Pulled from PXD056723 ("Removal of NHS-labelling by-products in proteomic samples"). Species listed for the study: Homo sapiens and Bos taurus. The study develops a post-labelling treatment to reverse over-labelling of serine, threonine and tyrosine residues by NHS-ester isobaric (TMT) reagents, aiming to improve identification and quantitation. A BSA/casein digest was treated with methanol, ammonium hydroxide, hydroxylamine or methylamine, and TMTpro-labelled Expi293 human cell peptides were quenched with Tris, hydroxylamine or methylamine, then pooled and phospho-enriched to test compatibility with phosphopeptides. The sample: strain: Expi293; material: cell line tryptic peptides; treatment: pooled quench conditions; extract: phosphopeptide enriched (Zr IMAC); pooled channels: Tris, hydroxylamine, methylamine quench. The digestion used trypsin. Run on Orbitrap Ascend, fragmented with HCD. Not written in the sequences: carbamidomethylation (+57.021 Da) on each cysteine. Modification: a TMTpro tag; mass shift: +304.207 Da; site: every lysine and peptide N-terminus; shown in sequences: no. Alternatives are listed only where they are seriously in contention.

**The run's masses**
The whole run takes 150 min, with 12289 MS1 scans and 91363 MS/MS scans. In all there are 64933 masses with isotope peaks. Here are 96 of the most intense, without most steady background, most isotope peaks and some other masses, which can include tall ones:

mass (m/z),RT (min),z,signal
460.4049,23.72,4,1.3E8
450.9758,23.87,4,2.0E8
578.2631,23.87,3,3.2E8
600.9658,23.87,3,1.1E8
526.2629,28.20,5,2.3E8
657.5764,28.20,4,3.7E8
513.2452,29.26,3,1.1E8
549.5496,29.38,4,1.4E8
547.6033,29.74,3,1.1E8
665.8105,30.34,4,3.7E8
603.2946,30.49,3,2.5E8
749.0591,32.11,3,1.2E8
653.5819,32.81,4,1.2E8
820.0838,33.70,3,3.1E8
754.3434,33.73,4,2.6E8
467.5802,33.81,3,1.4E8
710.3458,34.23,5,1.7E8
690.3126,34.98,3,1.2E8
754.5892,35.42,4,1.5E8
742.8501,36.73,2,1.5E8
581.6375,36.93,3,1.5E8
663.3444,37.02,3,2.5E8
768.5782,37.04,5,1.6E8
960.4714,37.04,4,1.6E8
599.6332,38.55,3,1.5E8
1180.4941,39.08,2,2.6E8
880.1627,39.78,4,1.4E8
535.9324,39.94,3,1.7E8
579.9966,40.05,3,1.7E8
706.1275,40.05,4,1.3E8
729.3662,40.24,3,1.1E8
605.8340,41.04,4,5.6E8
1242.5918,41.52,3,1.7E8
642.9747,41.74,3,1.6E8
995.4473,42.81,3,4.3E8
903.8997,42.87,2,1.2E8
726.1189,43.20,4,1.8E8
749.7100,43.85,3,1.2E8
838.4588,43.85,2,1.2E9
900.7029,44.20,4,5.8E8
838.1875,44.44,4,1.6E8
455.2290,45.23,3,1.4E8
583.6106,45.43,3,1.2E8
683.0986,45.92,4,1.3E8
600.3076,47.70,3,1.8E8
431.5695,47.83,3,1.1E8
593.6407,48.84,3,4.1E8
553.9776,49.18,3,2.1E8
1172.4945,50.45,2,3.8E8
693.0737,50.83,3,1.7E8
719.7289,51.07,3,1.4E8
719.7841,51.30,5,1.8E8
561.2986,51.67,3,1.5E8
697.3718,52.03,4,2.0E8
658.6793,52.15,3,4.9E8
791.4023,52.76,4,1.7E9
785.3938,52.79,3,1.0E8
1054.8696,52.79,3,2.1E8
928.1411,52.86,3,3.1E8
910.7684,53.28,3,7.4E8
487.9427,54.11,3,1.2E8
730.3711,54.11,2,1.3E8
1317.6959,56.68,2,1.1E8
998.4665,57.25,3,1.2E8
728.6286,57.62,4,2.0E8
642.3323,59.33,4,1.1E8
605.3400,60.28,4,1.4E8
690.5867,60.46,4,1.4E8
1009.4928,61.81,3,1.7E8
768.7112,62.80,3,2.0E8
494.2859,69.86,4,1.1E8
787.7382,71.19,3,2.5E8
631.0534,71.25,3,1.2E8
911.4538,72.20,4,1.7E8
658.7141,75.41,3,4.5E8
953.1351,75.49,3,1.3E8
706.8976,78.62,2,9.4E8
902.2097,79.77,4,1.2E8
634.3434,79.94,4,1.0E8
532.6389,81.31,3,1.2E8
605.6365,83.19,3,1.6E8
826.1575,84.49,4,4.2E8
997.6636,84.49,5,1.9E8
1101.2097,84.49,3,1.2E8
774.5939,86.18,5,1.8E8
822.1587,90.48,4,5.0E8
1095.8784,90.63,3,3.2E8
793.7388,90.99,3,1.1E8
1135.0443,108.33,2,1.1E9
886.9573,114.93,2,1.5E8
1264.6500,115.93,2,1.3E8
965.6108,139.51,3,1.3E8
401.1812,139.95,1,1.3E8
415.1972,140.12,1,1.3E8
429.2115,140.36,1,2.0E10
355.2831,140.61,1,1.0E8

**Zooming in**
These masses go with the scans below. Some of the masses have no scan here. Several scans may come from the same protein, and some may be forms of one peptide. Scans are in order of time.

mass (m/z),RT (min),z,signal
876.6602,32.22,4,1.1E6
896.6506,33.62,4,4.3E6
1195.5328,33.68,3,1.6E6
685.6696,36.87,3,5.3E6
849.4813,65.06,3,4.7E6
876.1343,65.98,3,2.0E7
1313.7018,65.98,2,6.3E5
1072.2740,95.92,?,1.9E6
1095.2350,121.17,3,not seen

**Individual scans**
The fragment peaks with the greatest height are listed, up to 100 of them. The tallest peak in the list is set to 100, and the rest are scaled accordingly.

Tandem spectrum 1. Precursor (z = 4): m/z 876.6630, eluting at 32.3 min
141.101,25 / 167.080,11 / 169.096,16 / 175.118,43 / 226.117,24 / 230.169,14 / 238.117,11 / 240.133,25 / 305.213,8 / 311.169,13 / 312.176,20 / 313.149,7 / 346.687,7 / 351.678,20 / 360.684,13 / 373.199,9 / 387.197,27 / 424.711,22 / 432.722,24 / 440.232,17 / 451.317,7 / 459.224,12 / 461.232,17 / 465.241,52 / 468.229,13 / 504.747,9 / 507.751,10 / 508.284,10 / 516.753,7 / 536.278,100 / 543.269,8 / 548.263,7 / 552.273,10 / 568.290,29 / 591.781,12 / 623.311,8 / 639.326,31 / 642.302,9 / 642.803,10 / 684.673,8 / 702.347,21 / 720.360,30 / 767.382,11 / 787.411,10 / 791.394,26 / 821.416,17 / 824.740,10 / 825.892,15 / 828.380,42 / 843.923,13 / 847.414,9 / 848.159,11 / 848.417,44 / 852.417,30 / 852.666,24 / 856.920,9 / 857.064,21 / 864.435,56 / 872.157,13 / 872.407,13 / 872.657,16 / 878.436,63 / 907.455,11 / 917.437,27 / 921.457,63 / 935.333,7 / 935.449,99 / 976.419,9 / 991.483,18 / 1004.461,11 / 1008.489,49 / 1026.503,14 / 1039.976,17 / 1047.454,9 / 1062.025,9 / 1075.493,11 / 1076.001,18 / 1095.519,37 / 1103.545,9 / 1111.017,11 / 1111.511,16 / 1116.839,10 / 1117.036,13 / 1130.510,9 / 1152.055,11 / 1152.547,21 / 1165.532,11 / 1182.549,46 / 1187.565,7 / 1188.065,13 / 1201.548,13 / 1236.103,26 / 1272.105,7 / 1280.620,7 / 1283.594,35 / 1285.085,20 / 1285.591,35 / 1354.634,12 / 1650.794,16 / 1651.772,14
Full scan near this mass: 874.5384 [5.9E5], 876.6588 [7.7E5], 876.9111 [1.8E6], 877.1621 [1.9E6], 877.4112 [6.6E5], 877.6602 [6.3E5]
First choice: CAPSAGSPAAAVGRES(+79.97)PGAAATSSSGPQAQQHR (99%)
Annotated peaks: 141.101 -> AP-CO internal | 169.096 -> AP internal | 175.118 -> y1 | 226.117 -> PQ internal | 240.133 -> PAA internal | 305.213 -> cleaved tag | 311.169 -> PAAA internal | 312.176 -> y2 | 313.149 -> PSAG internal | 432.722 -> y7++ | 440.232 -> y3 | 461.232 -> y8++ | 465.241 -> b1 | 504.747 -> y9++ | 508.284 -> a2 | 536.278 -> b2 | 548.263 -> y10++ | 568.290 -> y4 | 591.781 -> y11++ | 639.326 -> y5 | 642.302 -> y12++ | 642.803 -> y12++ isotope | 702.347 -> b4-H2O | 720.360 -> b4 | 767.382 -> y6 | 791.394 -> b5 | 825.892 -> y17++ | 843.923 -> b15++ | 847.414 -> y7-NH3 | 848.417 -> b6 | 857.064 -> y26+++ | 864.435 -> y7 | 872.157 -> prec-H2O++++ | 872.407 -> prec-NH3++++ | 872.657 -> prec-NH3++++ isotope | 878.436 -> b16-H3PO4++ | 907.455 -> a7 | 917.437 -> b7-H2O | 921.457 -> y8 | 935.449 -> b7 | 1004.461 -> b18++ | 1008.489 -> y9 | 1026.503 -> b20-H3PO4++ | 1039.976 -> b19++ | 1062.025 -> b21-H3PO4++ | 1075.493 -> b20++ | 1076.001 -> b20++ isotope | 1095.519 -> y10 | 1103.545 -> b9 | 1111.017 -> b21++ | 1111.511 -> b21++ isotope | 1152.055 -> y24-H3PO4++ | 1152.547 -> y24-H3PO4++ isotope | 1165.532 -> y23++ | 1182.549 -> y11 | 1187.565 -> y25-H3PO4++ | 1188.065 -> y25-H3PO4++ isotope | 1236.103 -> y26-H3PO4++ | 1283.594 -> y12 | 1285.085 -> y26++ | 1285.591 -> y26++ isotope | 1354.634 -> y13 | 1650.794 -> y17

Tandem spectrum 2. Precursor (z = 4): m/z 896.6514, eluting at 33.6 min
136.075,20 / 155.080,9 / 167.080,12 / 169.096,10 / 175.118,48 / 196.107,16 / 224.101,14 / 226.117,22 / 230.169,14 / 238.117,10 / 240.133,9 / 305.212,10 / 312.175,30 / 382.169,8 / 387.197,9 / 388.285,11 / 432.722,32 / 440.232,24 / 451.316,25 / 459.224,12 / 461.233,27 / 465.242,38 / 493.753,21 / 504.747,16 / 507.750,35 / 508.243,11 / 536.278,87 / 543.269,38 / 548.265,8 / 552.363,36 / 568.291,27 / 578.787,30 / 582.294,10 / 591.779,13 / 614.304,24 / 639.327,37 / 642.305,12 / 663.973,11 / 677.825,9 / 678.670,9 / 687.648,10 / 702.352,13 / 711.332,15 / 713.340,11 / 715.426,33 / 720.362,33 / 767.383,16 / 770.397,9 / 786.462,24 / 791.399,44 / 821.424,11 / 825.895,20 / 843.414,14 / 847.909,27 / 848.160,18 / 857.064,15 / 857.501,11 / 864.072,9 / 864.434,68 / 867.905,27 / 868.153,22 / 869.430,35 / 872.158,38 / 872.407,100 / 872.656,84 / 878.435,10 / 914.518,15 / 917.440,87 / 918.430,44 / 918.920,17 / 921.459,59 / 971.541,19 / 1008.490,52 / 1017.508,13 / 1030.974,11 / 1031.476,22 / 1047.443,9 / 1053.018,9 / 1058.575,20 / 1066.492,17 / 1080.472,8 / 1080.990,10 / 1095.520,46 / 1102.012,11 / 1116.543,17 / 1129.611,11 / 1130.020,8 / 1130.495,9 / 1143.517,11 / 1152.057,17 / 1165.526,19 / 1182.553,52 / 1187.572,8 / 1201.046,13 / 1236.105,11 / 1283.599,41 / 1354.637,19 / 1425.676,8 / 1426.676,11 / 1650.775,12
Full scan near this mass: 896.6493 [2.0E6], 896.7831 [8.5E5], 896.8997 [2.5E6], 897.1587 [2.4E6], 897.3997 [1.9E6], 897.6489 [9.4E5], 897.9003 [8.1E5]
Relative to scan 1, the neutral mass is about 79.95 Da heavier. The peaks in common include that scan's y11++, y12, y12++, y13, y17, y17++, y23++ and y26+++.
First choice: CAPSAGS(+79.97)PAAAVGRES(+79.97)PGAAATSSSGPQAQQHR (99%)
Annotated peaks: 155.080 -> PG internal | 169.096 -> AP internal | 175.118 -> y1 | 226.117 -> PQ internal | 240.133 -> PAA internal | 305.212 -> cleaved tag | 312.175 -> y2 | 432.722 -> y7++ | 440.232 -> y3 | 461.233 -> y8++ | 465.242 -> b1 | 504.747 -> y9++ | 536.278 -> b2 | 548.265 -> y10++ | 568.291 -> y4 | 591.779 -> y11++ | 639.327 -> y5 | 642.305 -> y12++ | 677.825 -> y13++ | 702.352 -> b4-H2O | 713.340 -> y14++ | 720.362 -> b4 | 767.383 -> y6 | 770.397 -> b14-H3PO4++ | 791.399 -> b5 | 825.895 -> y17++ | 857.064 -> y26+++ | 864.434 -> y7 | 872.158 -> prec-H3PO4++++ | 872.407 -> prec-H3PO4++++ isotope | 872.656 -> prec-H3PO4++++ 2nd isotope | 917.440 -> b7-H3PO4 | 921.459 -> y8 | 1008.490 -> y9 | 1030.974 -> b19-H3PO4++ | 1031.476 -> b19-H3PO4++ isotope | 1066.492 -> b20-H3PO4++ | 1080.472 -> y21++ | 1095.520 -> y10 | 1102.012 -> b21-H3PO4++ | 1116.543 -> y23-H3PO4++ | 1152.057 -> y24-H3PO4++ | 1165.526 -> y23++ | 1182.553 -> y11 | 1187.572 -> y25-H3PO4++ | 1201.046 -> y24++ | 1236.105 -> y26-H3PO4++ | 1283.599 -> y12 | 1354.637 -> y13 | 1425.676 -> y14 | 1426.676 -> y14 isotope | 1650.775 -> y17

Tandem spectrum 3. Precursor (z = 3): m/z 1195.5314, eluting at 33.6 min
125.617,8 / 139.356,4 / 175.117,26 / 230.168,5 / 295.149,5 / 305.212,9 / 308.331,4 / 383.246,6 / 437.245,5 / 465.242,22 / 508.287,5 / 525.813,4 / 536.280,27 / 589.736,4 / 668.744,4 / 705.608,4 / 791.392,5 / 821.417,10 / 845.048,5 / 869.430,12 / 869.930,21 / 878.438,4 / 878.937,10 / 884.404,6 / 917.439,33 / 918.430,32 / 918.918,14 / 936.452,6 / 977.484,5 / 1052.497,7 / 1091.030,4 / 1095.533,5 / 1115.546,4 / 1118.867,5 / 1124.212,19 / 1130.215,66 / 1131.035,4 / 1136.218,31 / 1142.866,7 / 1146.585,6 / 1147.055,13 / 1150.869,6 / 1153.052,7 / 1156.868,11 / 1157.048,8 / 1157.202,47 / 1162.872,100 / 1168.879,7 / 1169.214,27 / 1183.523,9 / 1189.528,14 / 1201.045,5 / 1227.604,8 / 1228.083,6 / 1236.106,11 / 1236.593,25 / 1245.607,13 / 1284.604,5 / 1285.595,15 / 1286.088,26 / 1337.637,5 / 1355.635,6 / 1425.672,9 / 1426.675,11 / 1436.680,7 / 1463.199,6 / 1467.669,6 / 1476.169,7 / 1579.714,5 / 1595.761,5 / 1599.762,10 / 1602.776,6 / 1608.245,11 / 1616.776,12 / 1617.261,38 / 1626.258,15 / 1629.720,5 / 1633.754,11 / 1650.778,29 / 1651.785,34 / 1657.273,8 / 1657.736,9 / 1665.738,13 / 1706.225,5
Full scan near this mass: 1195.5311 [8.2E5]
First choice: CAPSAGS(+79.97)PAAAVGRES(+79.97)PGAAATSSSGPQAQQHR as its M+1 isotope (80%); or another sequence or form (20%)
Annotated peaks: 175.117 -> y1 | 295.149 -> y2-NH3 | 305.212 -> cleaved tag | 437.245 -> a1 | 465.242 -> b1 | 508.287 -> a2 | 536.280 -> b2 | 791.392 -> b5 | 917.439 -> b7-H3PO4 | 918.430 -> b16-H3PO4++ | 1095.533 -> y10 | 1183.523 -> b9 | 1189.528 -> prec-NH3+++ | 1201.045 -> y24++ | 1227.604 -> b11-H3PO4 | 1236.106 -> y26-H3PO4++ | 1337.637 -> y13-NH3 | 1425.672 -> y14 | 1426.675 -> y14 isotope | 1633.754 -> y17-NH3 | 1650.778 -> y17 | 1651.785 -> y17 isotope

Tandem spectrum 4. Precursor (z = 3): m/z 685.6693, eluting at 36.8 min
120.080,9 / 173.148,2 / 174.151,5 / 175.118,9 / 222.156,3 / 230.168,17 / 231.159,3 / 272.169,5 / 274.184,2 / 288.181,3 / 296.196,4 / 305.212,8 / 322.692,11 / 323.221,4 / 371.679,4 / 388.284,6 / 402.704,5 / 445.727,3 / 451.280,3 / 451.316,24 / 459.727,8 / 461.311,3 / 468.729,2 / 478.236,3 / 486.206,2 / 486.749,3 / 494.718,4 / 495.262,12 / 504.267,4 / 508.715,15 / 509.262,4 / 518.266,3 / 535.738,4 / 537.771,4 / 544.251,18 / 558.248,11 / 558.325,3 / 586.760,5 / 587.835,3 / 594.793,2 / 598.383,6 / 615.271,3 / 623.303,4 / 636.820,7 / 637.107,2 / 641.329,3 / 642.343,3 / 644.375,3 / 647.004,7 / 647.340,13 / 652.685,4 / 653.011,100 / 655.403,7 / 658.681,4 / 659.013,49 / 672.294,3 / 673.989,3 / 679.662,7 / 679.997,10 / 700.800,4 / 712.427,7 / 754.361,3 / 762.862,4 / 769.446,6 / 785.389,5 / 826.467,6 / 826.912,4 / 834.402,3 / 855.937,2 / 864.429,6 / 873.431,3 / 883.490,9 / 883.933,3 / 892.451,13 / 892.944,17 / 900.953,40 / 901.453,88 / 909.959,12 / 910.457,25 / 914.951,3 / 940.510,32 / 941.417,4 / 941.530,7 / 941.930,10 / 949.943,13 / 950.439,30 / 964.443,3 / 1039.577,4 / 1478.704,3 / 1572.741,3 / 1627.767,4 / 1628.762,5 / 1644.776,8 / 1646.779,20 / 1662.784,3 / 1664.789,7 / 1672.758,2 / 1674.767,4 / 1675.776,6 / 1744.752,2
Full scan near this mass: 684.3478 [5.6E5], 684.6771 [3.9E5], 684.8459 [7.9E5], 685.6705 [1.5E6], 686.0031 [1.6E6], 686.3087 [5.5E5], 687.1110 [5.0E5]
First choice: RNS(+79.97)CNVGGGGGGFK (99%)
Annotated peaks: 120.080 -> imm F | 231.159 -> b1++ | 288.181 -> b2++ | 305.212 -> cleaved tag | 322.692 -> b3-H3PO4++ | 371.679 -> b3++ | 402.704 -> b4-H3PO4++ | 451.316 -> y1 | 459.727 -> b5-H3PO4++ | 461.311 -> b1 | 508.715 -> b5++ | 509.262 -> b6-H3PO4++ | 537.771 -> b7-H3PO4++ | 558.248 -> b6++ | 558.325 -> b2-NH3 | 586.760 -> b7++ | 594.793 -> b9-H3PO4++ | 598.383 -> y2 | 615.271 -> b8++ | 623.303 -> b10-H3PO4++ | 644.375 -> b3-H3PO4 | 653.011 -> prec-H3PO4+++ | 655.403 -> y3 | 672.294 -> b10++ | 679.662 -> prec-H2O+++ | 679.997 -> prec-NH3+++ | 700.800 -> b11++ | 712.427 -> y4 | 769.446 -> y5 | 826.467 -> y6 | 883.490 -> y7 | 940.510 -> y8 | 1039.577 -> y9

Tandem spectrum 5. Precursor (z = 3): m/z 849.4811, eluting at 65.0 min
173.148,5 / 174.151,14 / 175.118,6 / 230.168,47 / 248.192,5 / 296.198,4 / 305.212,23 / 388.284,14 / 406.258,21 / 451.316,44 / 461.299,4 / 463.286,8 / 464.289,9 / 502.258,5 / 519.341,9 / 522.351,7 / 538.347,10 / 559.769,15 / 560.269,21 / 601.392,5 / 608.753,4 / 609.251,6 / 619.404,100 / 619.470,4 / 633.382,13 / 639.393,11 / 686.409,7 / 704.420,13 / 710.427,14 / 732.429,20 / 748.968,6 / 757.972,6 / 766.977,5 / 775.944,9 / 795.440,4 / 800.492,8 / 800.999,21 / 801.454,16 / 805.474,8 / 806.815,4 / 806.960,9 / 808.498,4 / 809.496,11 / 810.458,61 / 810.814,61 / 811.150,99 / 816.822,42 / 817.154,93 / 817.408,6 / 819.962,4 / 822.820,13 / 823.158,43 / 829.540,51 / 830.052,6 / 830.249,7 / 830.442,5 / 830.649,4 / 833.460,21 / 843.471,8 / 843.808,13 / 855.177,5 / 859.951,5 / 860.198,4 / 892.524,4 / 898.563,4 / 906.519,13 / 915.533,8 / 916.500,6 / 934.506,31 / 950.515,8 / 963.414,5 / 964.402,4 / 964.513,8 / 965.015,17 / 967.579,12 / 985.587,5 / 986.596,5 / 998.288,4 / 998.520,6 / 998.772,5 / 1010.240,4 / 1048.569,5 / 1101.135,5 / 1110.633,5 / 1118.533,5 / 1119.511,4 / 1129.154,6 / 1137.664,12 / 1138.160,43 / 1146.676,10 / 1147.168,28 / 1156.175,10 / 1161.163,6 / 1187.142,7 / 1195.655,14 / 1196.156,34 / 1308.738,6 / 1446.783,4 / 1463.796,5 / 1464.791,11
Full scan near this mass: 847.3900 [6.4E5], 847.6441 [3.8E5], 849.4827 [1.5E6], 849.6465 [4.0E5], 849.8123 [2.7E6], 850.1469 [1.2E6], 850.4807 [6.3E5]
First choice: TLNAETPKSS(+79.97)PLPAK (98%)
Annotated peaks: 305.212 -> cleaved tag | 406.258 -> b1 | 451.316 -> y1 | 519.341 -> b2 | 522.351 -> y2 | 601.392 -> y3-H2O | 619.404 -> y3 | 633.382 -> b3 | 686.409 -> b4-H2O | 704.420 -> b4 | 732.429 -> b8++ | 757.972 -> y9-H3PO4++ | 775.944 -> b9++ | 806.960 -> y9++ | 808.498 -> y10-H3PO4++ | 810.458 -> b10-H3PO4++ | 816.822 -> prec-H3PO4+++ | 817.154 -> prec-H3PO4+++ isotope | 829.540 -> y5 | 833.460 -> b5 | 843.471 -> prec-H2O+++ | 843.808 -> prec-NH3+++ | 898.563 -> y6-H3PO4 | 915.533 -> b12-H3PO4++ | 916.500 -> b6-H2O | 934.506 -> b6 | 964.513 -> b12++ | 965.015 -> b12++ isotope | 985.587 -> y7-H3PO4 | 986.596 -> y7-H3PO4 isotope

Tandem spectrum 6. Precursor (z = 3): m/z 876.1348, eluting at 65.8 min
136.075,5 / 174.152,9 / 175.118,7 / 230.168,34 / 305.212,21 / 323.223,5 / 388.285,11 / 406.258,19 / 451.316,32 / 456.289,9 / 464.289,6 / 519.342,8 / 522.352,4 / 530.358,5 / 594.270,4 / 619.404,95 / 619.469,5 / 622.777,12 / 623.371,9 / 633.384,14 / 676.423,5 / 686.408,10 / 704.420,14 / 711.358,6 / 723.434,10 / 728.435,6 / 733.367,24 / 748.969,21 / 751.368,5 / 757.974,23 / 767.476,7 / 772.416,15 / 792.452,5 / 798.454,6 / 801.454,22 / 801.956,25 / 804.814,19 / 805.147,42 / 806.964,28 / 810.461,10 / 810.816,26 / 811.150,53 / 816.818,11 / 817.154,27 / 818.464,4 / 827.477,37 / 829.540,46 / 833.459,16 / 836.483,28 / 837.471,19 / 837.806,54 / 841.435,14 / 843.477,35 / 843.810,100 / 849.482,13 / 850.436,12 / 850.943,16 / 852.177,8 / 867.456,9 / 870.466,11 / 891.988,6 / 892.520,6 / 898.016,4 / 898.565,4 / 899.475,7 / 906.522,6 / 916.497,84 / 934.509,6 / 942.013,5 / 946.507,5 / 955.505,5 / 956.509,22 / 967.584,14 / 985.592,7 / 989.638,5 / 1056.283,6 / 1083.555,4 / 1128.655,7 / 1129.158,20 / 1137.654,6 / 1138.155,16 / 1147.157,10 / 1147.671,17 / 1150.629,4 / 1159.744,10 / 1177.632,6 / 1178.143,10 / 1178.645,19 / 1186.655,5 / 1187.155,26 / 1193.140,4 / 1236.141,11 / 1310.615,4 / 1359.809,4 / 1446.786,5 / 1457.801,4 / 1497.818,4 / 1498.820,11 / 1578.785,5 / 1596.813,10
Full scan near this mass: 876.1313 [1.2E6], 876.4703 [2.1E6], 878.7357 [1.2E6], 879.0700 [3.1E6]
Compared with scan 5, the neutral mass is about 79.96 Da heavier. Shared peaks include scan 5's b3, b4, b5, y1, y2, y3, y5 and y9++. Shifted by that mass, divided by the ion's charge: scan 5's b8++ to 772.416.
First choice: TLNAET(+79.97)PKSS(+79.97)PLPAK (95%); or TLNAET(+79.97)PKS(+79.97)SPLPAK (5%)
Annotated peaks (first sequence): 305.212 -> cleaved tag | 406.258 -> b1 | 451.316 -> y1 | 519.342 -> b2 | 522.352 -> y2 | 619.404 -> y3 | 633.384 -> b3 | 676.423 -> a4 | 686.408 -> b4-H2O | 704.420 -> b4 | 723.434 -> b8-H3PO4++ | 757.974 -> y9-H3PO4++ | 772.416 -> b8++ | 798.454 -> y9-NH3++ | 806.964 -> y9++ | 829.540 -> y5 | 833.459 -> b5 | 843.477 -> prec-H3PO4+++ | 843.810 -> prec-H3PO4+++ isotope | 850.436 -> b10-H3PO4++ | 850.943 -> b10-H3PO4++ isotope | 870.466 -> prec-NH3+++ | 898.565 -> y6-H3PO4 | 916.497 -> b6-H3PO4 | 955.505 -> b12-H3PO4++ | 985.592 -> y7-H3PO4

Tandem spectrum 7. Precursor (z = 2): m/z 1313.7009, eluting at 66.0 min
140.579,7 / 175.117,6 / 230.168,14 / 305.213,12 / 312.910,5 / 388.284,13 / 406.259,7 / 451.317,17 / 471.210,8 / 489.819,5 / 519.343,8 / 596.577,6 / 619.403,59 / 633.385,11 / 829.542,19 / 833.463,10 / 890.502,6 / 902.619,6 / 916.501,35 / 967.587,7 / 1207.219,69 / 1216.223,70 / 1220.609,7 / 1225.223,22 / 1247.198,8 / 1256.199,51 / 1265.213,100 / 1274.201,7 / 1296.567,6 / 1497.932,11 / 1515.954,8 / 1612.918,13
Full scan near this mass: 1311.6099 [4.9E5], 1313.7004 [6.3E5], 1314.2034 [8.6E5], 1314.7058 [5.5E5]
Same neutral mass as scan 6, at another charge and at about the same time. Recurring here: that scan's b1, b2, b3, b5, y1, y3 and y5.
First choice: TLNAET(+79.97)PKSS(+79.97)PLPAK (75%); or TLNAET(+79.97)PKS(+79.97)SPLPAK (20%)
Annotated peaks (first sequence): 305.213 -> cleaved tag | 406.259 -> b1 | 451.317 -> y1 | 519.343 -> b2 | 619.403 -> y3 | 633.385 -> b3 | 829.542 -> y5 | 833.463 -> b5 | 916.501 -> b6-H3PO4 | 1612.918 -> y9

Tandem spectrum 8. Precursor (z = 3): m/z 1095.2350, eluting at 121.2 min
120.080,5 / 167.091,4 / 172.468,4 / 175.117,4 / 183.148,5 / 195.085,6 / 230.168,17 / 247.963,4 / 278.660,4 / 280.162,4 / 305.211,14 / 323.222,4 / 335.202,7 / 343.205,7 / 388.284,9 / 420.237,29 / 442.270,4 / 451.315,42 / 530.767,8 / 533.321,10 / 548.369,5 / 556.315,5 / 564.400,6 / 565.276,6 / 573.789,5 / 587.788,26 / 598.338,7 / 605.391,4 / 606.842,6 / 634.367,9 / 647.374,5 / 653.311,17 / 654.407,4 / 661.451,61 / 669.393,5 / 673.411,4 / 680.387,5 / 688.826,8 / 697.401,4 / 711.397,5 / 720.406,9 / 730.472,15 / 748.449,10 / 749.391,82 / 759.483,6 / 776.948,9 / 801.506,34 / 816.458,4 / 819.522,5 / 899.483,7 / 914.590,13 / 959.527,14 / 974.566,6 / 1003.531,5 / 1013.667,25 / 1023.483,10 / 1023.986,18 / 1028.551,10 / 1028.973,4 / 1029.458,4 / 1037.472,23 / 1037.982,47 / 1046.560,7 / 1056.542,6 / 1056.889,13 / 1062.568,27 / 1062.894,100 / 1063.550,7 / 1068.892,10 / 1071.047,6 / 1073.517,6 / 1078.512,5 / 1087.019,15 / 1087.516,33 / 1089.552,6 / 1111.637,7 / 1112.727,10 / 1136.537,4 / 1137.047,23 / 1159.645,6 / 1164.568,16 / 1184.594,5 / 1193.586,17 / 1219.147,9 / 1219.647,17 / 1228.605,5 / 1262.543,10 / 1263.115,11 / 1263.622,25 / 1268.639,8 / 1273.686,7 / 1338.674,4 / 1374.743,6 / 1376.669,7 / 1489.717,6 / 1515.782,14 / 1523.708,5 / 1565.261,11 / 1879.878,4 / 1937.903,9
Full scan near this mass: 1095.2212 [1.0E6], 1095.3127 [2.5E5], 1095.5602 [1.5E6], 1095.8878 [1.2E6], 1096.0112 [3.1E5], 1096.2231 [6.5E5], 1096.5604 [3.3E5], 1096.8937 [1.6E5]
First choice: DITDPLSLNTCTDEGHVVLAS(+79.97)PLK (90%)
Annotated peaks: 167.091 -> GH-CO internal | 195.085 -> GH internal | 305.211 -> cleaved tag | 420.237 -> b1 | 451.315 -> y1 | 533.321 -> b2 | 556.315 -> y7++ | 564.400 -> y2 | 634.367 -> b3 | 661.451 -> y3 | 730.472 -> y4-H3PO4 | 749.391 -> b4 | 801.506 -> y5-H3PO4 | 899.483 -> y5 | 914.590 -> y6-H3PO4 | 959.527 -> b6 | 1013.667 -> y7-H3PO4 | 1028.551 -> b7-H2O | 1028.973 -> b16-NH3++ | 1037.472 -> b16++ | 1037.982 -> b16++ isotope | 1046.560 -> b7 | 1062.568 -> prec-H3PO4+++ | 1078.512 -> b17-NH3++ | 1087.019 -> b17++ | 1087.516 -> b17++ isotope | 1089.552 -> prec-NH3+++ | 1111.637 -> y7 | 1112.727 -> y8-H3PO4 | 1136.537 -> b18++ | 1159.645 -> b8 | 1219.147 -> y20-H3PO4++ | 1219.647 -> y20-H3PO4++ isotope | 1228.605 -> b20++ | 1263.115 -> b21-H3PO4++ | 1263.622 -> b21-H3PO4++ isotope | 1273.686 -> b9 | 1374.743 -> b10 | 1879.878 -> b14

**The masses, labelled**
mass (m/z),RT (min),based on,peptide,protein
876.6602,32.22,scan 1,CAPSAGSPAAAVGRES(+79.97)PGAAATSSSGPQAQQHR,MEPCE
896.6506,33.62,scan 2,CAPSAGS(+79.97)PAAAVGRES(+79.97)PGAAATSSSGPQAQQHR,MEPCE
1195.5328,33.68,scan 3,CAPSAGS(+79.97)PAAAVGRES(+79.97)PGAAATSSSGPQAQQHR as its M+1 isotope (uncertain),"MEPCE, if the peptide is right"
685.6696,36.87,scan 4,RNS(+79.97)CNVGGGGGGFK,MEPCE
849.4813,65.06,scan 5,TLNAETPKSS(+79.97)PLPAK,MEPCE
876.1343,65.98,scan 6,TLNAET(+79.97)PKSS(+79.97)PLPAK (site uncertain),MEPCE
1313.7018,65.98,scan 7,TLNAET(+79.97)PKSS(+79.97)PLPAK (site uncertain),MEPCE
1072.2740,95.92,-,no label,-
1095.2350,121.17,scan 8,DITDPLSLNTCTDEGHVVLAS(+79.97)PLK,MEPCE

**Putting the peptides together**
- Scans 1, 2, 4, 5, 6, 7 and 8: 4 peptides of 7SK snRNA methylphosphate capping enzyme (MEPCE, Q7L2J0). These scans cover residues 54-86, 150-163, 208-222 and 234-257 of its 689 residues. Scan 3 may belong here too.